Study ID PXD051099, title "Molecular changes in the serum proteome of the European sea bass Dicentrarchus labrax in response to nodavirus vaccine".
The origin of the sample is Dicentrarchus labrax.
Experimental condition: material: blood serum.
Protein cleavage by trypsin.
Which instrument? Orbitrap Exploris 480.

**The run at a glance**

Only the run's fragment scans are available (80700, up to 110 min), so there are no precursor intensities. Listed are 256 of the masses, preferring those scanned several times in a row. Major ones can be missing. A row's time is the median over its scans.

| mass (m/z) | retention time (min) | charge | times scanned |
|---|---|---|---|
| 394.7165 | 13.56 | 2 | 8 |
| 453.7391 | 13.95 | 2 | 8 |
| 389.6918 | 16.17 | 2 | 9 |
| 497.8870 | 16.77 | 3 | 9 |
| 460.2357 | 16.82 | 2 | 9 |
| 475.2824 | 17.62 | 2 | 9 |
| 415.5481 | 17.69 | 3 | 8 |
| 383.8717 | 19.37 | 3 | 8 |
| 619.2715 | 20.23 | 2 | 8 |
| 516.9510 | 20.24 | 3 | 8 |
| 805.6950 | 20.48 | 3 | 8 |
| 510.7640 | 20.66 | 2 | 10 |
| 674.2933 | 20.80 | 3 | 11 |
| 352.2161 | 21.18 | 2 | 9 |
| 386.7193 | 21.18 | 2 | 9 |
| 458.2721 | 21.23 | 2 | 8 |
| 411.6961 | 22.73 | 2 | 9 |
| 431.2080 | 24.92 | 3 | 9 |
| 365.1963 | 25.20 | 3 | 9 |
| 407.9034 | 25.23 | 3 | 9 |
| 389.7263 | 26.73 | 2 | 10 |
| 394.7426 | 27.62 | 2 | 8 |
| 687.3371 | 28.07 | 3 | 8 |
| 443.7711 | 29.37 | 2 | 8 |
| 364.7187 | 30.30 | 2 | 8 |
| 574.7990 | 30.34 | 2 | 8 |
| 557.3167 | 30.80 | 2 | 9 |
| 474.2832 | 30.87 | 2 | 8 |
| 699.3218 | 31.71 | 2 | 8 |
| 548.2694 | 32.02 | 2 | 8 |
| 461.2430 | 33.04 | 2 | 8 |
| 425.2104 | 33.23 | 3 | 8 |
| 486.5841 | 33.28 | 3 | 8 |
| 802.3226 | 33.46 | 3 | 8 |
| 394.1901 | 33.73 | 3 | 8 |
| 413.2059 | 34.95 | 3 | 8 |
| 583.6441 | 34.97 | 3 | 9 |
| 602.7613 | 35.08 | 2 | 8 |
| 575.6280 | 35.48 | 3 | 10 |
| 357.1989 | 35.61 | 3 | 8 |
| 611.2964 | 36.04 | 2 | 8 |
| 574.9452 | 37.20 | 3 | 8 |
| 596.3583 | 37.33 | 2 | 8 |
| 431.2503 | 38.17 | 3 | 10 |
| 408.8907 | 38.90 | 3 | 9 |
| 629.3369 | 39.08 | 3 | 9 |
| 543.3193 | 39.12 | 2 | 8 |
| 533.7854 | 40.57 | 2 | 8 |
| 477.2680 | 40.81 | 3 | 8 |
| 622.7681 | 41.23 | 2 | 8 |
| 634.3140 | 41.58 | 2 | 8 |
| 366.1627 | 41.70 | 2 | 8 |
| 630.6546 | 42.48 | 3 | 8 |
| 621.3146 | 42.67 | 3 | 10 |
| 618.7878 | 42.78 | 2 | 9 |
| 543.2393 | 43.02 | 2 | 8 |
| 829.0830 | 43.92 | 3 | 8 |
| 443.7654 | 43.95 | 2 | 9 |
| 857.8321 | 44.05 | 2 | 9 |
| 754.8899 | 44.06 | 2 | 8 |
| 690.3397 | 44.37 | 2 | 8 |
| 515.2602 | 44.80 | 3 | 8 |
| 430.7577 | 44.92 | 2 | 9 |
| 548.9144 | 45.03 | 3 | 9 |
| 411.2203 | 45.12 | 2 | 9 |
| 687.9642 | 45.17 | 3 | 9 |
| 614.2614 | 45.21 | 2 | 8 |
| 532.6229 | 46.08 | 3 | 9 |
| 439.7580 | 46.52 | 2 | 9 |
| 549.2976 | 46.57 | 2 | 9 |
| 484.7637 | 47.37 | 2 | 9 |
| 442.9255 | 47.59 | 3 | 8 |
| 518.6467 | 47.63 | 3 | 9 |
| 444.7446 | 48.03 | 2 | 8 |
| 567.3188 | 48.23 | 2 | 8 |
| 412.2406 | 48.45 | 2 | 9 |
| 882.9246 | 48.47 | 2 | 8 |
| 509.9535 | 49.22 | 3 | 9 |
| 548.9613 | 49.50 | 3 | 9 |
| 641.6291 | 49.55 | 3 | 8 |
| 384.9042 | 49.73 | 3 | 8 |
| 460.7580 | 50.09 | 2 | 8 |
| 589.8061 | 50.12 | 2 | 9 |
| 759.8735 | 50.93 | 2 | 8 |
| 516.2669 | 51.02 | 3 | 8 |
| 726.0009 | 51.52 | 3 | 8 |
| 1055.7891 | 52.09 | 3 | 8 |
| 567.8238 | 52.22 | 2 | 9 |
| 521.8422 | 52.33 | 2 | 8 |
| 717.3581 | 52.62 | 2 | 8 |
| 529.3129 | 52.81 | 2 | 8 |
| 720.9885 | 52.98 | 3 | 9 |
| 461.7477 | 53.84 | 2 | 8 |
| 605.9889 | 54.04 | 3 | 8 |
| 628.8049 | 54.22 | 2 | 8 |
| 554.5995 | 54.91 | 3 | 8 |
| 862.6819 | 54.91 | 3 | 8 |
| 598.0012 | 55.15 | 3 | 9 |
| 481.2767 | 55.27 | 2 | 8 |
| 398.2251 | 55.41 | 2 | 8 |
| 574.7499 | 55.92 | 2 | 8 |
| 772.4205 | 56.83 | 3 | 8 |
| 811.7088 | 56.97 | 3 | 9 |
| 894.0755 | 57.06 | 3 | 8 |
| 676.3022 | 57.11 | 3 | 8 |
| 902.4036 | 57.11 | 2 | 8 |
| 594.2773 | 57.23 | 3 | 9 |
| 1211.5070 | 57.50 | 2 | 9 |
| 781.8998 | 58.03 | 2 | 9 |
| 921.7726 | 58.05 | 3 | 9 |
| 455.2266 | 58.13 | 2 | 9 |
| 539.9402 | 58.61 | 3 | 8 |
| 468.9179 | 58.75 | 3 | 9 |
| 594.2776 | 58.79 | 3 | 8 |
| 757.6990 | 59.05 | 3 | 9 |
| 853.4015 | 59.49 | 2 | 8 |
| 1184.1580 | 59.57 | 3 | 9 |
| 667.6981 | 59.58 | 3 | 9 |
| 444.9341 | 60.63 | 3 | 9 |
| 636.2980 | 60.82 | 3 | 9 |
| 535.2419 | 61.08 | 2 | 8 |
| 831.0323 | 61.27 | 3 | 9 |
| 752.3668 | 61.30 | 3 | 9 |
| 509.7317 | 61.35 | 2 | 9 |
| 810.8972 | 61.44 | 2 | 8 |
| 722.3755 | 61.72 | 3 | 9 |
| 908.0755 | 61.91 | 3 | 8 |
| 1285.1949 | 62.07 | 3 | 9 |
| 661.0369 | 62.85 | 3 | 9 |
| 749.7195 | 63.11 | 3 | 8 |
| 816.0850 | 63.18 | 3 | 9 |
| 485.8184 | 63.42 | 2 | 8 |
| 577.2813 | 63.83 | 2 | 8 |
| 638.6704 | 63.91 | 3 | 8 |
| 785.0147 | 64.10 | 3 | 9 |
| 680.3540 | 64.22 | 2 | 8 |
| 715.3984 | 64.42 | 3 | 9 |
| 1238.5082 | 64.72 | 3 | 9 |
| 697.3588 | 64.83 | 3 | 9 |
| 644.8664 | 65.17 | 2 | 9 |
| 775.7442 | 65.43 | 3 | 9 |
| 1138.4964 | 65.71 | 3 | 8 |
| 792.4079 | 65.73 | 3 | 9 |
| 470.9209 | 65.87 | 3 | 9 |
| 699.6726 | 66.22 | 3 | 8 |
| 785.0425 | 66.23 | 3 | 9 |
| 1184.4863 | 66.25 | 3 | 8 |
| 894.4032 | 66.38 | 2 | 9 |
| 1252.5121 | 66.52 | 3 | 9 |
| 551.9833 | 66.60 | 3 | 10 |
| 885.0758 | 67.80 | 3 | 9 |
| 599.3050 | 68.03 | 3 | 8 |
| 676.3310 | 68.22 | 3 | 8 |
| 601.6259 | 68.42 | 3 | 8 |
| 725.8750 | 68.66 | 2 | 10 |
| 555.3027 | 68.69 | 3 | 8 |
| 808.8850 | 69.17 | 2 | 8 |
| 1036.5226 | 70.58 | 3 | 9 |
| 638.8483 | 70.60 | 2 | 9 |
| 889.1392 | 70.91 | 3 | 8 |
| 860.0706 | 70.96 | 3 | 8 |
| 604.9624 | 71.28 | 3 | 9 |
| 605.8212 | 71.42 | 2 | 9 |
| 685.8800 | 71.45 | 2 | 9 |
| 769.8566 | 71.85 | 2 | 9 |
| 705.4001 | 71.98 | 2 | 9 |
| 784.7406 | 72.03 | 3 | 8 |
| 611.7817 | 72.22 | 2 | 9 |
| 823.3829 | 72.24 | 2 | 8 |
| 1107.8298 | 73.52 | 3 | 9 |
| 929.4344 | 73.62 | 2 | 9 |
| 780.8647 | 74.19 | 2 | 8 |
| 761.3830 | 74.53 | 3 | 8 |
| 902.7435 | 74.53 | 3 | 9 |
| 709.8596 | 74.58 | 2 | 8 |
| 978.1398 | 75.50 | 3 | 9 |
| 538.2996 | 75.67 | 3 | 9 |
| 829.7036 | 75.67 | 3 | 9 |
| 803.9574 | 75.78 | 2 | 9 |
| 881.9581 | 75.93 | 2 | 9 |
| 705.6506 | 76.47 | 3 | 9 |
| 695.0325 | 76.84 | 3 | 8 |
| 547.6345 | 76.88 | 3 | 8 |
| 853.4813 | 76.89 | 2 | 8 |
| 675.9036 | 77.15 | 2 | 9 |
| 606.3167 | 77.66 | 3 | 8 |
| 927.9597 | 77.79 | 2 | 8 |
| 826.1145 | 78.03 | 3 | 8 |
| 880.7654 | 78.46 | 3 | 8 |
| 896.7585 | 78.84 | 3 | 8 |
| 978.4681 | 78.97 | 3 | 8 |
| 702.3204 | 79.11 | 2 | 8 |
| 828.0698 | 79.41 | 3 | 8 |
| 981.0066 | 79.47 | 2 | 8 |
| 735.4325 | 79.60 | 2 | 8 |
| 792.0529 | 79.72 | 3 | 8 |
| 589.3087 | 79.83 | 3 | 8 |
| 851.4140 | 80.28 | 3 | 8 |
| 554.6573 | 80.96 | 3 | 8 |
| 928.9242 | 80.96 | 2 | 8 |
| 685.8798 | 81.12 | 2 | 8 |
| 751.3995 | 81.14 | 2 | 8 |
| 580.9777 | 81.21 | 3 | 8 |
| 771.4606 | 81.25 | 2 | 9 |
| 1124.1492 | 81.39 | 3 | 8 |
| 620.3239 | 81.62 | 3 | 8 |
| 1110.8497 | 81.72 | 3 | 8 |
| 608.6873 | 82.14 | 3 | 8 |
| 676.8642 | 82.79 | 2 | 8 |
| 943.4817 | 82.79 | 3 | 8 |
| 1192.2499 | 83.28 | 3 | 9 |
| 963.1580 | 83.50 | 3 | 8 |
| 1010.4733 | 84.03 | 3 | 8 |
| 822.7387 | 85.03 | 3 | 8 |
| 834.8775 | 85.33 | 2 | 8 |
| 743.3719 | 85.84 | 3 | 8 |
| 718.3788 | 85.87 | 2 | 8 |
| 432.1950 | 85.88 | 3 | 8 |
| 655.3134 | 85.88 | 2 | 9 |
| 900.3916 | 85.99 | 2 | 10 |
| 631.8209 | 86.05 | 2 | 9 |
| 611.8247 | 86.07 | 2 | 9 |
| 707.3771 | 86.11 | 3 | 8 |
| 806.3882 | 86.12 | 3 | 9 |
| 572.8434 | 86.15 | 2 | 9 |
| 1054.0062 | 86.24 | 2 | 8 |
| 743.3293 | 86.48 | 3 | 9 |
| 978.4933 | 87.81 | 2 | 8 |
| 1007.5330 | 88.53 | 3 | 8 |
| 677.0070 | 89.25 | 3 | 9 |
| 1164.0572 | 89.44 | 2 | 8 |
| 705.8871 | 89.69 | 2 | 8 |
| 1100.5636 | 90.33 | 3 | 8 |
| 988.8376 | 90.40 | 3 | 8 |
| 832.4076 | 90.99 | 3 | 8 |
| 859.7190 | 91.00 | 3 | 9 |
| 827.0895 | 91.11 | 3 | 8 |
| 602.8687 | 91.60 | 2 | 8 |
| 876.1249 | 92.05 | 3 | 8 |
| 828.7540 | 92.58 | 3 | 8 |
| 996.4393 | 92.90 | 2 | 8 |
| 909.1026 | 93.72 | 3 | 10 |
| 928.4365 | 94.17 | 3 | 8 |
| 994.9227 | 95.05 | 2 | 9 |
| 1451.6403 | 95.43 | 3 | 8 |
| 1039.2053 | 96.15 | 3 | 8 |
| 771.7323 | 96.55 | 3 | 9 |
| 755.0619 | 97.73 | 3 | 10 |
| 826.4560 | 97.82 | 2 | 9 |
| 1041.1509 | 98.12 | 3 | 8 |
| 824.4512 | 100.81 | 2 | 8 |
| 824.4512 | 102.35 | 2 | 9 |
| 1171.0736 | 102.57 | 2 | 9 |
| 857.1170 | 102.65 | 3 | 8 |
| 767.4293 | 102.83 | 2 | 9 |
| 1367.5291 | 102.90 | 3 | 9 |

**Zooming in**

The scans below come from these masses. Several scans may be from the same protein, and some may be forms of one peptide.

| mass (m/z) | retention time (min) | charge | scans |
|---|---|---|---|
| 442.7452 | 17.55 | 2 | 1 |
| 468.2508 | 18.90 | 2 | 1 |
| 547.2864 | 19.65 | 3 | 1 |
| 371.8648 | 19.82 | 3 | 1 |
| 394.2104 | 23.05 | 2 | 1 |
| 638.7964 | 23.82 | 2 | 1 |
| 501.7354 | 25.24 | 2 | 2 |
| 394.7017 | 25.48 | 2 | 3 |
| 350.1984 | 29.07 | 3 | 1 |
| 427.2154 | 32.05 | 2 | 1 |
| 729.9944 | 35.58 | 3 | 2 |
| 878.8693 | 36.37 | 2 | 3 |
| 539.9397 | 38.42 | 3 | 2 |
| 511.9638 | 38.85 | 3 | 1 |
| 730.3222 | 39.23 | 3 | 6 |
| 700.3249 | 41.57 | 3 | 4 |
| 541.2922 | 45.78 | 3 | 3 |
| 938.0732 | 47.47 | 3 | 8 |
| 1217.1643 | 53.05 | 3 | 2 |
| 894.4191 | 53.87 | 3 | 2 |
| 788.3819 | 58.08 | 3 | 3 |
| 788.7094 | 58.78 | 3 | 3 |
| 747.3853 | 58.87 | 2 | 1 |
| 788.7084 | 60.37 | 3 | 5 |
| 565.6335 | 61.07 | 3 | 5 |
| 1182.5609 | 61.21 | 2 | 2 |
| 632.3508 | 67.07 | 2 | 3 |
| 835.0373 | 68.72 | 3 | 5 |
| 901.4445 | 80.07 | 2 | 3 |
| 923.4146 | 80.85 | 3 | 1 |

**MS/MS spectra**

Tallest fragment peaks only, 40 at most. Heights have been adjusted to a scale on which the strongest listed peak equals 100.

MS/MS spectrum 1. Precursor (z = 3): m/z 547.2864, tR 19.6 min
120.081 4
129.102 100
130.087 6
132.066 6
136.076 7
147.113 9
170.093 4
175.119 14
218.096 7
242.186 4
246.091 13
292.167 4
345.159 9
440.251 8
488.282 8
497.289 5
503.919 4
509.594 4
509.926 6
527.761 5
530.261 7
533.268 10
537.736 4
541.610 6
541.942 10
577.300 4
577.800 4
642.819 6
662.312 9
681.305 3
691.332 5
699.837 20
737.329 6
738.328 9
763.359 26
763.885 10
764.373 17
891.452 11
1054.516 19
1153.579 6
Peak labels: 175.119: y1, 533.268: y4, 662.312: y5, 763.359: y6, 891.452: y7, 1054.516: y8, 527.761: y8 2+, 1153.579: y9, 577.300: y9 2+, 642.819: y10 2+, 699.837: y11 2+, 763.885: y12 2+, 509.594: y12 3+, 242.186: b2, 541.610: precursor-NH3 3+, 345.159: internal NMV, 136.076: imm(Y), 509.926: y12 3+ isotope, 541.942: precursor-NH3 3+ isotope, 577.800: y9 2+ isotope
Best hit: IKNMVYKTETQER, probability 99%
Source protein: C3/C5 convertase (LOC127363596, A0A8C4EH92)

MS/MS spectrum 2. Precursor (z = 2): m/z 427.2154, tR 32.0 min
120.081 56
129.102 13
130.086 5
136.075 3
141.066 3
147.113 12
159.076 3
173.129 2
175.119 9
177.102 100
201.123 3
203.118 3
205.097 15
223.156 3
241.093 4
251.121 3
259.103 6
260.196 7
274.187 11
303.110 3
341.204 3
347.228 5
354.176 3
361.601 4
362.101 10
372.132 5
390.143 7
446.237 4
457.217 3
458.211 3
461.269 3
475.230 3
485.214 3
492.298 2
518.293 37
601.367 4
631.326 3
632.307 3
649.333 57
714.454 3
Peak labels: 147.113: y1, 260.196: y2, 347.228: y3, 461.269: y4, 518.293: y5, 649.333: y6, 205.097: b2, 129.102: y1-H2O, 130.086: y1-NH3, 631.326: y6-H2O, 632.307: y6-NH3, 177.102: a2, 173.129: internal SI-CO, 201.123: internal SI, 241.093: internal GNS-H2O, 259.103: internal GNS, 303.110: internal MGN, 390.143: internal MGNS, 120.081: imm(F)
Best hit: GFMGNSIK, probability 99%
Source protein: Glutathione peroxidase (A0A8J9RWX6)

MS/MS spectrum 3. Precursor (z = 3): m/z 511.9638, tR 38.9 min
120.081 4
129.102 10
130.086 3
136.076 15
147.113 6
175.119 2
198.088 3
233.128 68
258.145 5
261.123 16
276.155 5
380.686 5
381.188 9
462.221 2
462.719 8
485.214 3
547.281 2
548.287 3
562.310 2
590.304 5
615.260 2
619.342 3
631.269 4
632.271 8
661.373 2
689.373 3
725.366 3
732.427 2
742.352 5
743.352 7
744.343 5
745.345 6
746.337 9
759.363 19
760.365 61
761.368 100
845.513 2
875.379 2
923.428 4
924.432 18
Peak labels: 147.113: y1, 619.342: y6, 732.427: y7, 845.513: y8, 590.304: b5, 689.373: b6, 129.102: y1-H2O, 130.086: y1-NH3, 562.310: a5, 136.076: imm(Y)
Best hit: YRGNVVIITNVASK, probability 90%
Source protein: Glutathione peroxidase (A0A8J9RWX6)

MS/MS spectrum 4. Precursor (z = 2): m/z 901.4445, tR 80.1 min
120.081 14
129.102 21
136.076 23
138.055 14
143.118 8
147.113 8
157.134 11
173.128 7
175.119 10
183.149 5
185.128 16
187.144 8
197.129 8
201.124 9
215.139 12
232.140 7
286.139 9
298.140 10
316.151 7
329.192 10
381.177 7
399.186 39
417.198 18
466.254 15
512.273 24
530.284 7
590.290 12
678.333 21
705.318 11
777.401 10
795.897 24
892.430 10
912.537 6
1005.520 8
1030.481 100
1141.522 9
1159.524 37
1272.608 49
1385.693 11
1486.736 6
Peak labels: 175.119: y1, 232.140: y2, 590.290: y5, 705.318: y6, 1030.481: y9, 1159.524: y10, 1272.608: y11, 1385.693: y12, 1486.736: y13, 316.151: b3, 417.198: b4, 530.284: b5, 1141.522: y10-H2O, 298.140: b3-H2O, 399.186: b4-H2O, 512.273: b5-H2O, 173.128: internal SL-CO, 187.144: internal LT-CO, 197.129: internal LT-H2O, 201.124: internal SL, 215.139: internal LT
Best hit: DSLTILEPIDDTQEGR, probability 99%
Source protein: C3/C5 convertase (LOC127363596, A0A8C4EH92)
Likely also present: IALSADNSEMTTSMEILDVPDHPGR [z=3] - 185.128: b2, 329.192: y3, 466.254: y4, 678.333: y6, 777.401: y7, 892.430: y8

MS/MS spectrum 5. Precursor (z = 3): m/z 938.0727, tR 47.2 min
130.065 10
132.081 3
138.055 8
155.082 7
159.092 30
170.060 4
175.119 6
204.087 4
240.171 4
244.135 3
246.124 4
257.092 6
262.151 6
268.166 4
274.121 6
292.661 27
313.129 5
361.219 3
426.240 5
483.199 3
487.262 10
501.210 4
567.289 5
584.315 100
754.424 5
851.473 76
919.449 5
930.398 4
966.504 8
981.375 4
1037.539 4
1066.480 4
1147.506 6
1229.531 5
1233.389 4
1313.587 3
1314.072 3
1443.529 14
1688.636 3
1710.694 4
Peak labels: 175.119: y1, 262.151: y2, 487.262: y5, 244.135: y5 2+, 584.315: y6, 292.661: y6 2+, 754.424: y8, 851.473: y9, 426.240: y9 2+, 966.504: y10, 1037.539: y11, 1147.506: y22 2+, 274.121: b2, 981.375: b18 2+, 567.289: y6-NH3, 313.129: b3-H2O, 501.210: b5-H2O, 246.124: a2, 155.082: internal PG, 268.166: internal PGI, 159.092: imm(W)
Best hit: WSGSTPIC[+57.0215]SHDTGDNC[+57.0215]ADPGIPPGASR, probability 90%
Source protein: C3/C5 convertase (LOC127363596, A0A8C4EH92)

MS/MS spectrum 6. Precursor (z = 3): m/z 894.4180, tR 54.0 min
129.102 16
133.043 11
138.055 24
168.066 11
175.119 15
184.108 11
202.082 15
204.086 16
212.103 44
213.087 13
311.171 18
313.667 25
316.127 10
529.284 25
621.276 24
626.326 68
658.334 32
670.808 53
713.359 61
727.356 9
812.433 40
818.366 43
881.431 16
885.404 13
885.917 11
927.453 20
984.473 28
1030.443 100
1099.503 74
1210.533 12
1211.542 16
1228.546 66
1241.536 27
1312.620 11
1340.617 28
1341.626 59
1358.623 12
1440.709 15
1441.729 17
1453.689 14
Peak labels: 175.119: y1, 626.326: y5, 313.667: y5 2+, 713.359: y6, 812.433: y7, 927.453: y8, 984.473: y9, 658.334: b5, 818.366: b6, 1030.443: b8, 1241.536: b10, 621.276: b10 2+, 1340.617: b11, 670.808: b11 2+, 1453.689: b12, 727.356: b12 2+, 1210.533: y11-NH3, 133.043: a1, 1312.620: a11, 184.108: internal PN-CO, 212.103: internal PN, 213.087: internal PD, 311.171: internal PNV, 1211.542: y11-NH3 isotope, 1341.626: b11 isotope
Best hit: C[+57.0215]RIVEC[+57.0215]PDPNVLENGN[+0.9840]VSPPQER via the M+1 peak, probability 90%
Source protein: C3/C5 convertase (LOC127363596, A0A8C4EH92)

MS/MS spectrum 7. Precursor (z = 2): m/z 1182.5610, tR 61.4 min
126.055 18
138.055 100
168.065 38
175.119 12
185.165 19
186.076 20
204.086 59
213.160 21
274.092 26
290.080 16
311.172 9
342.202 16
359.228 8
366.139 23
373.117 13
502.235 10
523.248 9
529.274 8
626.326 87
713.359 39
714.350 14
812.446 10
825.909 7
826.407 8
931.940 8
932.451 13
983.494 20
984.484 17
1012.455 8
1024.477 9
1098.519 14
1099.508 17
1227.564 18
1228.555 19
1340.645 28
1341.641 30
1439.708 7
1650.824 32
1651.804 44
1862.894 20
Peak labels: 175.119: y1, 529.274: y4, 626.326: y5, 713.359: y6, 983.494: y9, 1098.519: y10, 1227.564: y11, 1340.645: y12, 1439.708: y13, 1650.824: y15, 825.909: y15 2+, 1862.894: y17, 931.940: y17 2+, 213.160: b2, 342.202: b3, 502.235: b4, 1024.477: b9, 185.165: a2, 290.080: internal EC[+57.0215], 311.172: internal PNV, 373.117: internal C[+57.0215]PD, 523.248: internal PDPNV, 826.407: y15 2+ isotope, 1341.641: y12 isotope
Best hit: IVEC[+57.0215]PDPNVLEN[+0.9840]GNVSPPQER, probability 95%
Source protein: C3/C5 convertase (LOC127363596, A0A8C4EH92)

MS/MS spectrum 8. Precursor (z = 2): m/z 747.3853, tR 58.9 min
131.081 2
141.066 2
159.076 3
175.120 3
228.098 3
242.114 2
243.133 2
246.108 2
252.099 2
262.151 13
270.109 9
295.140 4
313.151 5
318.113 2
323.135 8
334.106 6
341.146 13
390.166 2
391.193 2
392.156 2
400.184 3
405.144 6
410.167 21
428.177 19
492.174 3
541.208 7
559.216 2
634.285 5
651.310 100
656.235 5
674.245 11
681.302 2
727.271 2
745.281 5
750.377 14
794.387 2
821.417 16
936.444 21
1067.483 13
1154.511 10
Peak labels: 681.302: y5, 794.387: y6, 243.133: b2
Best hit: LESGSLLIYNC[+57.0215]PK, probability 90%
Source protein: C3/C5 convertase (LOC127363596, A0A8C4EH92)

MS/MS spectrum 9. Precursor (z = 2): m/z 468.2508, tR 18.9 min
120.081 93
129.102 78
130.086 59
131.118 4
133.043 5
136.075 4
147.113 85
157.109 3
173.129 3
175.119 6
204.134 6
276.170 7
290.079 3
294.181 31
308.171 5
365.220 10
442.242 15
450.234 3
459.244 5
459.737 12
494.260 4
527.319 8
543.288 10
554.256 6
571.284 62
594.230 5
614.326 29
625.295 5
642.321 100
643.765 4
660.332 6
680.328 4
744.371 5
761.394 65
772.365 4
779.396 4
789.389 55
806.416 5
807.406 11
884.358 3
Peak labels: 147.113: y1, 294.181: y2, 365.220: y3, 494.260: y4, 680.328: y6, 779.396: y7, 442.242: b4, 571.284: b5, 642.321: b6, 789.389: b7, 129.102: y1-H2O, 130.086: y1-NH3, 276.170: y2-H2O, 554.256: b5-NH3, 625.295: b6-NH3, 772.365: b7-NH3, 543.288: a5, 614.326: a6, 761.394: a7, 459.244: precursor-H2O 2+, 459.737: precursor-NH3 2+, 120.081: imm(F)
Best hit: RVGEEAFK, probability 99%
Source protein: C3/C5 convertase (LOC127363596, A0A8C4EH92)

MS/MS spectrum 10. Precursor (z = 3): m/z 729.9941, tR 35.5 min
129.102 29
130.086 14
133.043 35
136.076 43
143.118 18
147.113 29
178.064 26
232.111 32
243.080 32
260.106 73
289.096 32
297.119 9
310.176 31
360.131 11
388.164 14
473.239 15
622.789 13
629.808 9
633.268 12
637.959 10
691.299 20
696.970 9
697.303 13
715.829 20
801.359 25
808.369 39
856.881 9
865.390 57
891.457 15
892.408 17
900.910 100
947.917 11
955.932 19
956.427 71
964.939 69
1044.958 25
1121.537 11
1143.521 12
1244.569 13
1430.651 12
Peak labels: 147.113: y1, 310.176: y2, 473.239: y3, 633.268: y4, 801.359: y6, 1143.521: y9, 1244.569: y10, 622.789: y10 2+, 1430.651: y11, 715.829: y11 2+, 808.369: y13 2+, 865.390: y14 2+, 900.910: y15 2+, 964.939: y16 2+, 1044.958: y17 2+, 696.970: y17 3+, 260.106: b2, 388.164: b3, 129.102: y1-H2O, 130.086: y1-NH3, 856.881: y14-NH3 2+, 955.932: y16-H2O 2+, 956.427: y16-NH3 2+, 232.111: a2, 289.096: internal C[+57.0215]Q, 360.131: internal C[+57.0215]QA, 133.043: imm(C(cam)), 136.076: imm(Y), 697.303: y17 3+ isotope
Best hit: VC[+57.0215]QANGQWTGREPAC[+57.0215]YYK, probability 99%
Source protein: C3/C5 convertase (LOC127363596, A0A8C4EH92)

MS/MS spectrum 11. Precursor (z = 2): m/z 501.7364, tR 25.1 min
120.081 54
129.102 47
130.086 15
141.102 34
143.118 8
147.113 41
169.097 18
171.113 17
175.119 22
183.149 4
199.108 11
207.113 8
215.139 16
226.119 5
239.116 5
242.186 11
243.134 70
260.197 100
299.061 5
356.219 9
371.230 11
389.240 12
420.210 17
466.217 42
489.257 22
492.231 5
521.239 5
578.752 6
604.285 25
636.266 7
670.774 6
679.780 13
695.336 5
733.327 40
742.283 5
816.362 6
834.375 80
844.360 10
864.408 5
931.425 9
Peak labels: 175.119: y1, 489.257: y3, 604.285: y4, 733.327: y5, 834.375: y6, 931.425: y7, 466.217: y7 2+, 169.097: b2, 816.362: y6-H2O, 141.102: a2
Best hit: APTEDWQR, probability 99%
Source protein: Glutathione peroxidase (A0A8J9RWX6)

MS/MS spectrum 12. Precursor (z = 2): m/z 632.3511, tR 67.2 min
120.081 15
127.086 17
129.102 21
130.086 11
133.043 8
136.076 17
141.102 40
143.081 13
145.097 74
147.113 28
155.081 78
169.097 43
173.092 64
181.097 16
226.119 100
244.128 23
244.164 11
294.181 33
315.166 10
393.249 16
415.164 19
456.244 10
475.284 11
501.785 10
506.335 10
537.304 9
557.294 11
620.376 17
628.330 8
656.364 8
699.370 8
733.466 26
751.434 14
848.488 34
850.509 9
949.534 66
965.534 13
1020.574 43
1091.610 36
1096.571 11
Peak labels: 147.113: y1, 294.181: y2, 393.249: y3, 506.335: y4, 620.376: y5, 733.466: y6, 848.488: y7, 949.534: y8, 1020.574: y9, 1091.610: y10, 173.092: b2, 244.128: b3, 315.166: b4, 129.102: y1-H2O, 130.086: y1-NH3, 501.785: y9-H2O 2+, 537.304: y10-H2O 2+, 155.081: b2-H2O, 226.119: b3-H2O, 145.097: a2, 143.081: internal AA, 456.244: internal DLNL, 120.081: imm(F)
Best hit: ATAATDLNLVFK, probability 99%
Source protein: C3/C5 convertase (LOC127363596, A0A8C4EH92)

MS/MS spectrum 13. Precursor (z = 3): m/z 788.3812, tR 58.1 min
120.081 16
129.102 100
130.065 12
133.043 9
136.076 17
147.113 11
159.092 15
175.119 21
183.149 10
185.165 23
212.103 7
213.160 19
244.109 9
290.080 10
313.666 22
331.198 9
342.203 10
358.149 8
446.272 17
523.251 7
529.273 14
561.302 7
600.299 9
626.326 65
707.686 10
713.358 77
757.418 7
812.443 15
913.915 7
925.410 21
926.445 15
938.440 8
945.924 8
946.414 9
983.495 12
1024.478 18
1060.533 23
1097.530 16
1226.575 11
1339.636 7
Relative to scan 7, the neutral mass is about 0.99 Da lighter. Shared peaks include scan 7's b2, b3, b9, y1, y4, y5, y6 and y9. Moved by the same mass: scan 7's y10 to 1097.530, y11 to 1226.575.
Peak labels: 175.119: y1, 529.273: y4, 626.326: y5, 313.666: y5 2+, 713.358: y6, 983.495: y9, 1097.530: y10, 1226.575: y11, 213.160: b2, 342.203: b3, 925.410: b8, 1024.478: b9, 185.165: a2, 212.103: internal PN, 290.080: internal EC[+57.0215], 523.251: internal PDPNV, 133.043: imm(C(cam))
Best hit: IVEC[+57.0215]PDPNVLENGNVSPPQER, probability 99%
Source protein: C3/C5 convertase (LOC127363596, A0A8C4EH92)

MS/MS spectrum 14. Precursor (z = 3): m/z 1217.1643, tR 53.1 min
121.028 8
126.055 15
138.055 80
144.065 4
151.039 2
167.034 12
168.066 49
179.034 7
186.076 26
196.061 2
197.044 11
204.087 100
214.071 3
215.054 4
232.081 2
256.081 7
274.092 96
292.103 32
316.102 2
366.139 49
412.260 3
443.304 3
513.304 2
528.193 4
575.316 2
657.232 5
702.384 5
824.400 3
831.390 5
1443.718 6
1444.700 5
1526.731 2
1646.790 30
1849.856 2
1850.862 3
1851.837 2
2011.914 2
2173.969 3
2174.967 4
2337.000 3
Peak labels: none
Best hit: unknown

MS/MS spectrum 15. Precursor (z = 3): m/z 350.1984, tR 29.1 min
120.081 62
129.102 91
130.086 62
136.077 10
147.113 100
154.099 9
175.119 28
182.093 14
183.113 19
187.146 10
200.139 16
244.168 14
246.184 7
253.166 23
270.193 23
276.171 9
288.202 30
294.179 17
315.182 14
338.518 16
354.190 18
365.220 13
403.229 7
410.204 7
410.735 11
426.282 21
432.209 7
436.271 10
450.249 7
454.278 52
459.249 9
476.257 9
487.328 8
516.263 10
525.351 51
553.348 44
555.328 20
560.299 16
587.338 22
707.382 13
Compared with scan 9, the neutral mass is about 113.09 Da heavier. Shared peaks include scan 9's y1, y2 and y3. Moved by the same mass: scan 9's b4 to 555.328 (b5 here).
Peak labels: 147.113: y1, 294.179: y2, 365.220: y3, 183.113: y3 2+, 270.193: b2, 426.282: b4, 555.328: b5, 129.102: y1-H2O, 130.086: y1-NH3, 276.171: y2-H2O, 476.257: y4-H2O, 459.249: y8-H2O 2+, 253.166: b2-NH3, 120.081: imm(F)
Best hit: LRVGEEAFK, probability 99%
Source protein: C3/C5 convertase (LOC127363596, A0A8C4EH92)

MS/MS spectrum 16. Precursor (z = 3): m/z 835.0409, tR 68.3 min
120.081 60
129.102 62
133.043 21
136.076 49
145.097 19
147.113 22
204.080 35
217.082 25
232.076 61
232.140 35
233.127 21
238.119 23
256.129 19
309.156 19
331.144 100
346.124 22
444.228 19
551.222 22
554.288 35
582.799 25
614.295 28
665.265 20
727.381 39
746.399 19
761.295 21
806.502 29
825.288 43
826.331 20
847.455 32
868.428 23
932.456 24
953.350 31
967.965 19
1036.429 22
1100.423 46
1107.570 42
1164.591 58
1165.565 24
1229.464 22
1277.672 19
Peak labels: none
Best hit: unknown
Part of the spectrum fits: C[+57.0215]AVITSIPASATTEFQC[+57.0215]NGM[+15.9949]DGR [z=3] - 232.076: b2, 232.140: y2, 331.144: b3, 444.228: b4, 551.222: y5, 665.265: y6, 1100.423: y9, 1229.464: y10

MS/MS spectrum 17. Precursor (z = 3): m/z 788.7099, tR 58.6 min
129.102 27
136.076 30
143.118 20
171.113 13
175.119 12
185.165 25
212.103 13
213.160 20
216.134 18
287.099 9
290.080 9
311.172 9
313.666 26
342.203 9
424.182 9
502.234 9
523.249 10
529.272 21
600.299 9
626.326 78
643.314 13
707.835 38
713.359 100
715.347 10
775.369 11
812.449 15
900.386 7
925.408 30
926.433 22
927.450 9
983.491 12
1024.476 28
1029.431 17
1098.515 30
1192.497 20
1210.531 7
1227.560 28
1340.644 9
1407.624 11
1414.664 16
The same neutral mass as scan 7, at another charge, but 3 min earlier. The peaks in common include that scan's y1, y4, y5, y6, y9, y10, y11 and y12.
Peak labels: 175.119: y1, 529.272: y4, 626.326: y5, 313.666: y5 2+, 713.359: y6, 983.491: y9, 1098.515: y10, 1227.560: y11, 1340.644: y12, 213.160: b2, 342.203: b3, 502.234: b4, 925.408: b8, 1024.476: b9, 1210.531: y11-NH3, 185.165: a2, 212.103: internal PN, 287.099: internal N[+0.9840]GN, 290.080: internal EC[+57.0215], 311.172: internal PNV, 424.182: internal PDPN, 523.249: internal PDPNV
Best hit: IVEC[+57.0215]PDPNVLEN[+0.9840]GNVSPPQER, probability 95%
Source protein: C3/C5 convertase (LOC127363596, A0A8C4EH92)

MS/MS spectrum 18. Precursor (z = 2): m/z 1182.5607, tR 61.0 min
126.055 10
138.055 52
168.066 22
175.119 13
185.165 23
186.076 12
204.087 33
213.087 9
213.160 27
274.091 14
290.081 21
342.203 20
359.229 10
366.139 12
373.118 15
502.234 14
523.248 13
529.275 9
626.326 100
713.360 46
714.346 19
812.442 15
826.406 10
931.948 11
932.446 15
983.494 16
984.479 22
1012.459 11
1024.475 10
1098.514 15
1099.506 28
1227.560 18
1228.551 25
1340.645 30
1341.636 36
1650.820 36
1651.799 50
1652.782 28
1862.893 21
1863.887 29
Same precursor as scan 7 and at about the same time. Shared peaks include that scan's y6, y9, y10, y11, y12, y15, y17 and y17 2+.
Peak labels: 175.119: y1, 529.275: y4, 626.326: y5, 713.360: y6, 983.494: y9, 1098.514: y10, 1227.560: y11, 1340.645: y12, 1650.820: y15, 1862.893: y17, 931.948: y17 2+, 213.160: b2, 342.203: b3, 502.234: b4, 1024.475: b9, 185.165: a2, 213.087: internal PD, 290.081: internal EC[+57.0215], 373.118: internal C[+57.0215]PD, 523.248: internal PDPNV, 932.446: y17 2+ isotope, 1863.887: y17 isotope
Best hit: IVEC[+57.0215]PDPNVLEN[+0.9840]GNVSPPQER, probability 90%; alternatively IVEC[+57.0215]PDPNVLENGN[+0.9840]VSPPQER, probability 5%
The doubt is over which residue is modified.
Source protein: C3/C5 convertase (LOC127363596, A0A8C4EH92)

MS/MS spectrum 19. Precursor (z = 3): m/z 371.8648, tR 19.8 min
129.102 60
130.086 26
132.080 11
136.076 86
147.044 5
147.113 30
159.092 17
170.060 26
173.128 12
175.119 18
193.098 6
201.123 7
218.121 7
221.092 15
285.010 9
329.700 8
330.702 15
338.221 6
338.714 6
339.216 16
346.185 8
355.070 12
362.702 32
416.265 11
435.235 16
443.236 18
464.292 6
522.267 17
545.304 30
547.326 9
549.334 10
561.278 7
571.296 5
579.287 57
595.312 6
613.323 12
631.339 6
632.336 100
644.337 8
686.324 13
Peak labels: 175.119: y1, 346.185: y3, 443.236: y4, 571.296: y5, 686.324: y6, 159.092: imm(W)
Best hit: WLKDQPNGR, probability 90%
Source protein: Glutathione peroxidase (A0A8J9RWX6)

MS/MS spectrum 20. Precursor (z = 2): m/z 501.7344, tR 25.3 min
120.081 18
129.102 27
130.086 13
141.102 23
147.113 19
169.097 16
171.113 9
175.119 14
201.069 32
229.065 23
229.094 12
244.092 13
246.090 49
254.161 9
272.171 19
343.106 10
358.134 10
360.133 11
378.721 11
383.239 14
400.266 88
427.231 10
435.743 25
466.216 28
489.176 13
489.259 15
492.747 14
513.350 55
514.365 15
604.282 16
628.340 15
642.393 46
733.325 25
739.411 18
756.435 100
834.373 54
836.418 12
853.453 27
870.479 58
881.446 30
The same precursor as scan 11 and at about the same time. Recurring here: that scan's b2, y1, y3, y4, y5, y6 and y7 2+.
Peak labels: 175.119: y1, 489.259: y3, 604.282: y4, 733.325: y5, 834.373: y6, 466.216: y7 2+, 169.097: b2, 141.102: a2
Best hit: APTEDWQR, probability 99%
Source protein: Glutathione peroxidase (A0A8J9RWX6)

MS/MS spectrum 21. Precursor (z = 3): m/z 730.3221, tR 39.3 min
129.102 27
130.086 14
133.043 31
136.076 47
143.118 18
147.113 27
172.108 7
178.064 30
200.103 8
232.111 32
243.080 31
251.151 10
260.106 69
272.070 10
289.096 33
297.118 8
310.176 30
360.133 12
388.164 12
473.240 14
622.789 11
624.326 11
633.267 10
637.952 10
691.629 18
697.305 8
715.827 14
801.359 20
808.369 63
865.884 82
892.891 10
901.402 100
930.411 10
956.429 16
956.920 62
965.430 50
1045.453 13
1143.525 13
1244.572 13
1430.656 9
Relative to scan 10, this peptide measures about 0.98 Da heavier. Recurring here: scan 10's y4, y6, y9, y10, y10 2+, y11, y11 2+ and y13 2+. Moved by the same mass, divided by the ion's charge: scan 10's y14 2+ to 865.884, y15 2+ to 901.402, y16 2+ to 965.430, y17 2+ to 1045.453.
Peak labels: 147.113: y1, 310.176: y2, 473.240: y3, 633.267: y4, 801.359: y6, 1143.525: y9, 1244.572: y10, 622.789: y10 2+, 1430.656: y11, 715.827: y11 2+, 808.369: y13 2+, 865.884: y14 2+, 901.402: y15 2+, 965.430: y16 2+, 1045.453: y17 2+, 260.106: b2, 388.164: b3, 129.102: y1-H2O, 130.086: y1-NH3, 892.891: y15-NH3 2+, 956.429: y16-H2O 2+, 956.920: y16-NH3 2+, 232.111: a2, 172.108: internal QA-CO, 200.103: internal QA, 289.096: internal C[+57.0215]Q, 360.133: internal C[+57.0215]QA, 133.043: imm(C(cam)), 136.076: imm(Y)
Best hit: VC[+57.0215]QAN[+0.9840]GQWTGREPAC[+57.0215]YYK, probability 99%
Source protein: C3/C5 convertase (LOC127363596, A0A8C4EH92)

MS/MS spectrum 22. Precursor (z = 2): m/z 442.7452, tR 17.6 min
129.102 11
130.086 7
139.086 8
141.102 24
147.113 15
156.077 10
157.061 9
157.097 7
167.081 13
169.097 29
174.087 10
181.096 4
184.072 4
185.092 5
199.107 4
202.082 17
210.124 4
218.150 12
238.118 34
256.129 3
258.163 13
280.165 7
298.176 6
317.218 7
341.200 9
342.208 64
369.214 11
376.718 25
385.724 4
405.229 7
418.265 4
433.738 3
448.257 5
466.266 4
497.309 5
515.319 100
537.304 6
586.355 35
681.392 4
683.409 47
Peak labels: 147.113: y1, 218.150: y2, 317.218: y3, 418.265: y4, 515.319: y5, 258.163: y5 2+, 586.355: y6, 683.409: y7, 342.208: y7 2+, 385.724: y8 2+, 202.082: b3, 129.102: y1-H2O, 130.086: y1-NH3, 497.309: y5-H2O, 376.718: y8-H2O 2+, 405.229: y9-H2O 2+, 184.072: b3-H2O, 174.087: a3, 433.738: precursor-H2O 2+, 141.102: internal PA-CO, 157.097: internal SP-CO, 167.081: internal SP-H2O, 169.097: internal PA, 181.096: internal PT-H2O, 185.092: internal SP, 199.107: internal PT, 238.118: internal SPA-H2O, 256.129: internal SPA, 280.165: internal PTV-H2O, 298.176: internal PTV, 369.214: internal APTV, 466.266: internal PAPTV, 537.304: internal PAPTVA
Best hit: GGSPAPTVAK, probability 99%
Source protein: C3/C5 convertase (LOC127363596, A0A8C4EH92)

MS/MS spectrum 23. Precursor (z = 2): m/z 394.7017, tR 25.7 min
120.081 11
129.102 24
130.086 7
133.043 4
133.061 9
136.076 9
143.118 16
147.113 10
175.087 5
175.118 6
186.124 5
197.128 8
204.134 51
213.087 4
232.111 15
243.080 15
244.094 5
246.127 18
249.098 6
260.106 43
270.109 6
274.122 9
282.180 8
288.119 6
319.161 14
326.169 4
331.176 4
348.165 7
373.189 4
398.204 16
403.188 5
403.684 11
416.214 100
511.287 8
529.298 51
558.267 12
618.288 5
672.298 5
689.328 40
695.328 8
Peak labels: 147.113: y1, 204.134: y2, 319.161: y3, 416.214: y4, 529.298: y5, 689.328: y6, 260.106: b2, 373.189: b3, 129.102: y1-H2O, 130.086: y1-NH3, 186.124: y2-H2O, 398.204: y4-H2O, 672.298: y6-NH3, 232.111: a2, 213.087: internal PN[+0.9840], 246.127: internal C[+57.0215]L-CO, 270.109: internal PN[+0.9840]G, 274.122: internal C[+57.0215]L, 326.169: internal LPN[+0.9840], 133.043: imm(C(cam))
Best hit: VC[+57.0215]LPN[+0.9840]GK, probability 99%
Source protein: C3/C5 convertase (LOC127363596, A0A8C4EH92)

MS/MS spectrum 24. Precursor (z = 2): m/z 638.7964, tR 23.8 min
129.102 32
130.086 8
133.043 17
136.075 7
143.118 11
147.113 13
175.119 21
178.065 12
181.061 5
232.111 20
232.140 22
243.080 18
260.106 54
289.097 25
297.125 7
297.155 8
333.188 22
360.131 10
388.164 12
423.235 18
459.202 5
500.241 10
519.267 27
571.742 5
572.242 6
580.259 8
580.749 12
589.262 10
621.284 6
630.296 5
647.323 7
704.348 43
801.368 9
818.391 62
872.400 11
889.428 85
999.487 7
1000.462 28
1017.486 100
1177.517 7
Relative to scan 10, this peptide measures about 911.38 Da lighter. Shared peaks include that scan's b2 and b3. Moved by the same mass, divided by the ion's charge: scan 10's y9 to 232.140 (y2 here), y10 to 333.188 (y3 here), y11 to 519.267 (y4 here), y17 2+ to 589.262 (y10 2+ here).
Peak labels: 175.119: y1, 232.140: y2, 333.188: y3, 519.267: y4, 647.323: y5, 704.348: y6, 818.391: y7, 889.428: y8, 1017.486: y9, 1177.517: y10, 589.262: y10 2+, 260.106: b2, 388.164: b3, 459.202: b4, 630.296: y5-NH3, 801.368: y7-NH3, 872.400: y8-NH3, 1000.462: y9-NH3, 500.241: y9-H2O 2+, 580.259: y10-H2O 2+, 580.749: y10-NH3 2+, 232.111: a2, 289.097: internal C[+57.0215]Q, 133.043: imm(C(cam))
Best hit: VC[+57.0215]QANGQWTGR, probability 99%
Source protein: C3/C5 convertase (LOC127363596, A0A8C4EH92)

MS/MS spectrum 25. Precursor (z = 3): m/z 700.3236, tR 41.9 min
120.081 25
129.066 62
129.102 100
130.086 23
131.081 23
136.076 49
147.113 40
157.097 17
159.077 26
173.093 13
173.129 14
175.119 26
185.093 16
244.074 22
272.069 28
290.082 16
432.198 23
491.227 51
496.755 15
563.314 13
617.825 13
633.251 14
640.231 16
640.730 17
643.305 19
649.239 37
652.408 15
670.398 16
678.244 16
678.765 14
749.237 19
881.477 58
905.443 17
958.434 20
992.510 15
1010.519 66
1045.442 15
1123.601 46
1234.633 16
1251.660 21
Peak labels: 147.113: y1, 652.408: y5, 881.477: y8, 1010.519: y9, 1123.601: y10, 1251.660: y11, 905.443: y16 2+, 290.082: b2, 749.237: b6, 129.102: y1-H2O, 130.086: y1-NH3, 992.510: y9-H2O, 496.755: y9-H2O 2+, 1234.633: y11-NH3, 617.825: y11-NH3 2+, 272.069: b2-H2O, 136.076: imm(Y)
Best hit: EC[+57.0215]TEDNVQIEGGDYKLTK, probability 90%
Source protein: C3/C5 convertase (LOC127363596, A0A8C4EH92)

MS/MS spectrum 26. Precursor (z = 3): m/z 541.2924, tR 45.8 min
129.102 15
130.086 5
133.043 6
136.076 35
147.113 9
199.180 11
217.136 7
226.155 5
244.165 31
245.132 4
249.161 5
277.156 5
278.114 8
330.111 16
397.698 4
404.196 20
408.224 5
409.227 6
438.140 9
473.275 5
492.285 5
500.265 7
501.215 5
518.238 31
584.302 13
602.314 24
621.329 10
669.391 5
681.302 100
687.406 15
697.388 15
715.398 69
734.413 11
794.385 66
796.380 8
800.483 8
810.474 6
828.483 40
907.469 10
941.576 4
Peak labels: 147.113: y1, 244.165: y2, 404.196: y3, 518.238: y4, 681.302: y5, 794.385: y6, 397.698: y6 2+, 907.469: y7, 602.314: b6, 715.398: b7, 828.483: b8, 129.102: y1-H2O, 130.086: y1-NH3, 226.155: y2-H2O, 501.215: y4-NH3, 584.302: b6-H2O, 697.388: b7-H2O, 810.474: b8-H2O, 687.406: a7, 800.483: a8, 249.161: internal IY-CO, 277.156: internal IY, 278.114: internal YN, 133.043: imm(C(cam)), 136.076: imm(Y)
Best hit: KLESGSLLIYNC[+57.0215]PK, probability 99%
Source protein: C3/C5 convertase (LOC127363596, A0A8C4EH92)

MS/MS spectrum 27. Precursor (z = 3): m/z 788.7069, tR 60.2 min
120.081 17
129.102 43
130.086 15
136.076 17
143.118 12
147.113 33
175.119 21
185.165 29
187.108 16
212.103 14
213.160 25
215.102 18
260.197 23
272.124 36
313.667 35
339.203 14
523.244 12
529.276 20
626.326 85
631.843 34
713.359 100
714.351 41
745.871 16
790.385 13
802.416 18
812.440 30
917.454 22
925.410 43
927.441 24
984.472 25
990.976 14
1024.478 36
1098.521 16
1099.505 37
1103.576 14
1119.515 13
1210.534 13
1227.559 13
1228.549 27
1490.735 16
Same neutral mass as scan 18, at another charge. A modification may sit on another residue here, which would move the fragments between the two sites. The peaks in common include scan 18's b2, b9, y1, y4, y5, y6, y10 and y11.
Peak labels: 175.119: y1, 529.276: y4, 626.326: y5, 313.667: y5 2+, 713.359: y6, 984.472: y9, 1098.521: y10, 1227.559: y11, 213.160: b2, 925.410: b8, 1024.478: b9, 1210.534: y11-NH3, 185.165: a2, 187.108: internal VS, 212.103: internal PN, 215.102: internal N[+0.9840]V, 272.124: internal GN[+0.9840]V
Best hit: IVEC[+57.0215]PDPNVLENGN[+0.9840]VSPPQER, probability 98%
Source protein: C3/C5 convertase (LOC127363596, A0A8C4EH92)

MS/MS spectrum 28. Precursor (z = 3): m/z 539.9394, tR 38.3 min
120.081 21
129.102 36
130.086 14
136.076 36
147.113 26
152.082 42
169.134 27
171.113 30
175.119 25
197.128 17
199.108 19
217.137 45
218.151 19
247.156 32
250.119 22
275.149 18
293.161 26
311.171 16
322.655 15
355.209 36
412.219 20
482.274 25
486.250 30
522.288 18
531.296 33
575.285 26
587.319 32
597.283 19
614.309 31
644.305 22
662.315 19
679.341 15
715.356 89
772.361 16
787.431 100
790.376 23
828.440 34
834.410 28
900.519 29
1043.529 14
Peak labels: 147.113: y1, 218.151: y2, 355.209: y3, 486.250: y4, 614.309: y5, 715.356: y6, 828.440: y7, 1043.529: y9, 199.108: b2, 412.219: b4, 575.285: b5, 662.315: b6, 790.376: b7, 129.102: y1-H2O, 130.086: y1-NH3, 597.283: y5-NH3, 644.305: b6-H2O, 772.361: b7-H2O, 171.113: a2, 169.134: internal PV-CO, 197.128: internal PV, 311.171: internal PVN, 136.076: imm(Y)
Best hit: TPVNYSQLTQMHAK, probability 98%
Source protein: Glutathione peroxidase (A0A8J9RWX6)

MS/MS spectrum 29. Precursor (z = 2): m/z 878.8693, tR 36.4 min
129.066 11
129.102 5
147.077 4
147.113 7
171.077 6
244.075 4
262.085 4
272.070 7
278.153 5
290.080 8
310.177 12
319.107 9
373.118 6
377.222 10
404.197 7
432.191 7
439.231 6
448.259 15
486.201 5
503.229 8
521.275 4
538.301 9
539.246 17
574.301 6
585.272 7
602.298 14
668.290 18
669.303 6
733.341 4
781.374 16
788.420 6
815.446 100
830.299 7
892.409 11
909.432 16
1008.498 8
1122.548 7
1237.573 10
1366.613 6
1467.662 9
Compared with scan 25, the neutral mass is about 342.22 Da lighter. The peaks in common include scan 25's b2 and y1. Moved by the same mass: that scan's y5 to 310.177 (y2 here), y8 to 539.246 (y5 here), y9 to 668.290 (y6 here), y10 to 781.374 (y7 here), y11 to 909.432 (y8 here).
Peak labels: 147.113: y1, 310.177: y2, 539.246: y5, 668.290: y6, 781.374: y7, 909.432: y8, 1008.498: y9, 1122.548: y10, 1237.573: y11, 1366.613: y12, 1467.662: y13, 290.080: b2, 129.102: y1-H2O, 892.409: y8-NH3, 272.070: b2-H2O, 373.118: b3-H2O, 830.299: b7-H2O, 262.085: a2
Best hit: EC[+57.0215]TEDNVQIEGGDYK, probability 99%
Source protein: C3/C5 convertase (LOC127363596, A0A8C4EH92)

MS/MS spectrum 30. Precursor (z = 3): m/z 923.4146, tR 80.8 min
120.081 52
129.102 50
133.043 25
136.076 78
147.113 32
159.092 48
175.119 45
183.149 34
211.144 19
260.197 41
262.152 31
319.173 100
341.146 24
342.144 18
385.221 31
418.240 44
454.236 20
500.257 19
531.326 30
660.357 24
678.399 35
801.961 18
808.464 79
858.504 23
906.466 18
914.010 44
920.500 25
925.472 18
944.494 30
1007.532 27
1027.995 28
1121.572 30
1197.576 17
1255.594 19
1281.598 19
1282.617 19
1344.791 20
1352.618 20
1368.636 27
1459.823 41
Peak labels: 175.119: y1, 262.152: y2, 319.173: y3, 418.240: y4, 531.326: y5, 678.399: y6, 920.500: y8, 1007.532: y9, 1121.572: y10, 1281.598: y11, 1368.636: y12, 342.144: b4-H2O, 120.081: imm(F), 133.043: imm(C(cam)), 136.076: imm(Y)
Best hit: SGNTFGIDDTVEYSC[+57.0215]NSNQFLVGSR via the M+1 peak, probability 90%
Source protein: C3/C5 convertase (LOC127363596, A0A8C4EH92)

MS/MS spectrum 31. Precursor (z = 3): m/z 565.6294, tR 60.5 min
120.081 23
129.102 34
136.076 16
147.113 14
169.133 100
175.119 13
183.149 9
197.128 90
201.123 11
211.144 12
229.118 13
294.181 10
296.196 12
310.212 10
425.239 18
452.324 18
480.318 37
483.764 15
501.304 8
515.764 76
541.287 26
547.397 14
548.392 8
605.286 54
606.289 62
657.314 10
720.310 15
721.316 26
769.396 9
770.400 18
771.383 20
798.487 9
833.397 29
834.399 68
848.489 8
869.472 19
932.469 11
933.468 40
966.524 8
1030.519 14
Compared with scan 12, the neutral mass is about 431.18 Da heavier. Recurring here: scan 12's y1, y2 and y7.
Peak labels: 147.113: y1, 294.181: y2, 197.128: y3 2+, 848.489: y7, 129.102: y1-H2O, 657.314: b7-H2O, 120.081: imm(F)
Best hit: MGDKATAATDLNLVFK, probability 90%
Source protein: C3/C5 convertase (LOC127363596, A0A8C4EH92)
Likely also present: VPVLDPM[+15.9949]WR [z=2] - 175.119: y1, 296.196: b3, 605.286: y4, 720.310: y5, 833.397: y6, 932.469: y7

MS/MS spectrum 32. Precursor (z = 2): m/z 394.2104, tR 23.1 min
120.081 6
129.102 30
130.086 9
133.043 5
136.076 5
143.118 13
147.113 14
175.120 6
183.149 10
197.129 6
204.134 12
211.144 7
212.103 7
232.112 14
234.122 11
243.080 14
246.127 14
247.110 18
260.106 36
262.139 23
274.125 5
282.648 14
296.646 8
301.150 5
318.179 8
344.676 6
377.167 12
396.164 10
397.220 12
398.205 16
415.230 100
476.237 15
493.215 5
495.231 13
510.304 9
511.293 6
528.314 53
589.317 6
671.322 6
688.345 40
Against scan 23, this peptide measures about 0.98 Da lighter. The peaks in common include that scan's b2, y1 and y2. Shifted by that mass: that scan's y3 to 318.179, y4 to 415.230, y5 to 528.314, y6 to 688.345.
Peak labels: 147.113: y1, 204.134: y2, 318.179: y3, 415.230: y4, 528.314: y5, 688.345: y6, 344.676: y6 2+, 260.106: b2, 129.102: y1-H2O, 130.086: y1-NH3, 301.150: y3-NH3, 397.220: y4-H2O, 398.205: y4-NH3, 511.293: y5-NH3, 671.322: y6-NH3, 232.112: a2, 183.149: internal LP-CO, 211.144: internal LP, 212.103: internal PN, 246.127: internal C[+57.0215]L-CO, 274.125: internal C[+57.0215]L, 133.043: imm(C(cam))
Best hit: VC[+57.0215]LPNGK, probability 99%
Source protein: C3/C5 convertase (LOC127363596, A0A8C4EH92)

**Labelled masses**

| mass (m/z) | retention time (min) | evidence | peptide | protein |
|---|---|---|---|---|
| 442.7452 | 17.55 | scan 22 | GGSPAPTVAK | C3/C5 convertase (A0A8C4EH92) |
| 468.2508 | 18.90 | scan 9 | RVGEEAFK | C3/C5 convertase (A0A8C4EH92) |
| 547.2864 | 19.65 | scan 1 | IKNMVYKTETQER | C3/C5 convertase (A0A8C4EH92) |
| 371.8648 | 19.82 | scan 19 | WLKDQPNGR | Glutathione peroxidase (A0A8J9RWX6) |
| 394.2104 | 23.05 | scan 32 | VC[+57.0215]LPNGK | C3/C5 convertase (A0A8C4EH92) |
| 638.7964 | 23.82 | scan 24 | VC[+57.0215]QANGQWTGR | C3/C5 convertase (A0A8C4EH92) |
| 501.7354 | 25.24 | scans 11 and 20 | APTEDWQR | Glutathione peroxidase (A0A8J9RWX6) |
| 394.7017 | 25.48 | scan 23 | VC[+57.0215]LPN[+0.9840]GK | C3/C5 convertase (A0A8C4EH92) |
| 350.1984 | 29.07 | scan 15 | LRVGEEAFK | C3/C5 convertase (A0A8C4EH92) |
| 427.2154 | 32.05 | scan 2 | GFMGNSIK | Glutathione peroxidase (A0A8J9RWX6) |
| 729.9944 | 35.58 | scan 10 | VC[+57.0215]QANGQWTGREPAC[+57.0215]YYK | C3/C5 convertase (A0A8C4EH92) |
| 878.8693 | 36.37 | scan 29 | EC[+57.0215]TEDNVQIEGGDYK | C3/C5 convertase (A0A8C4EH92) |
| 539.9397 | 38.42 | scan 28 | TPVNYSQLTQMHAK | Glutathione peroxidase (A0A8J9RWX6) |
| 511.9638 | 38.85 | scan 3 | YRGNVVIITNVASK | Glutathione peroxidase (A0A8J9RWX6) |
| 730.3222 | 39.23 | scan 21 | VC[+57.0215]QAN[+0.9840]GQWTGREPAC[+57.0215]YYK | C3/C5 convertase (A0A8C4EH92) |
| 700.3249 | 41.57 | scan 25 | EC[+57.0215]TEDNVQIEGGDYKLTK | C3/C5 convertase (A0A8C4EH92) |
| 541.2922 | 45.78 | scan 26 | KLESGSLLIYNC[+57.0215]PK | C3/C5 convertase (A0A8C4EH92) |
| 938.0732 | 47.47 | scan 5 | WSGSTPIC[+57.0215]SHDTGDNC[+57.0215]ADPGIPPGASR | C3/C5 convertase (A0A8C4EH92) |
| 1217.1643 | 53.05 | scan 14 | no label | - |
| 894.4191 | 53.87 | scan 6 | C[+57.0215]RIVEC[+57.0215]PDPNVLENGN[+0.9840]VSPPQER via the M+1 peak | C3/C5 convertase (A0A8C4EH92) |
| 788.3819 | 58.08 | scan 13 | IVEC[+57.0215]PDPNVLENGNVSPPQER | C3/C5 convertase (A0A8C4EH92) |
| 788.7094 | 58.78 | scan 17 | IVEC[+57.0215]PDPNVLEN[+0.9840]GNVSPPQER | C3/C5 convertase (A0A8C4EH92) |
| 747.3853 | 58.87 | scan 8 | LESGSLLIYNC[+57.0215]PK | C3/C5 convertase (A0A8C4EH92) |
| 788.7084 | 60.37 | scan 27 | IVEC[+57.0215]PDPNVLENGN[+0.9840]VSPPQER | C3/C5 convertase (A0A8C4EH92) |
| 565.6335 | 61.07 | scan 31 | MGDKATAATDLNLVFK | C3/C5 convertase (A0A8C4EH92) |
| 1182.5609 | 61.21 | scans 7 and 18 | IVEC[+57.0215]PDPNVLEN[+0.9840]GNVSPPQER | C3/C5 convertase (A0A8C4EH92) |
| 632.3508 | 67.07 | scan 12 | ATAATDLNLVFK | C3/C5 convertase (A0A8C4EH92) |
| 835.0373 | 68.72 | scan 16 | no label | - |
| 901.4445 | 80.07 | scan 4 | DSLTILEPIDDTQEGR | C3/C5 convertase (A0A8C4EH92) |
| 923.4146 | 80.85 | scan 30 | SGNTFGIDDTVEYSC[+57.0215]NSNQFLVGSR via the M+1 peak | C3/C5 convertase (A0A8C4EH92) |

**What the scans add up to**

- Scans 1, 4, 5, 6, 7, 8, 9, 10, 12, 13, 15, 17, 18, 21, 22, 23, 24, 25, 26, 27, 29, 30, 31 and 32: 18 peptides of C3/C5 convertase (LOC127363596, A0A8C4EH92). These scans cover residues 44-75, 105-127, 151-209, 212-229, 248-263, 350-365, 376-384 and 401-423 of its 775 residues.
- Scans 2, 3, 11, 19, 20 and 28: 5 peptides of Glutathione peroxidase (A0A8J9RWX6). These scans cover residues 24-31, 53-66, 70-83 and 140-156 of its 191 residues.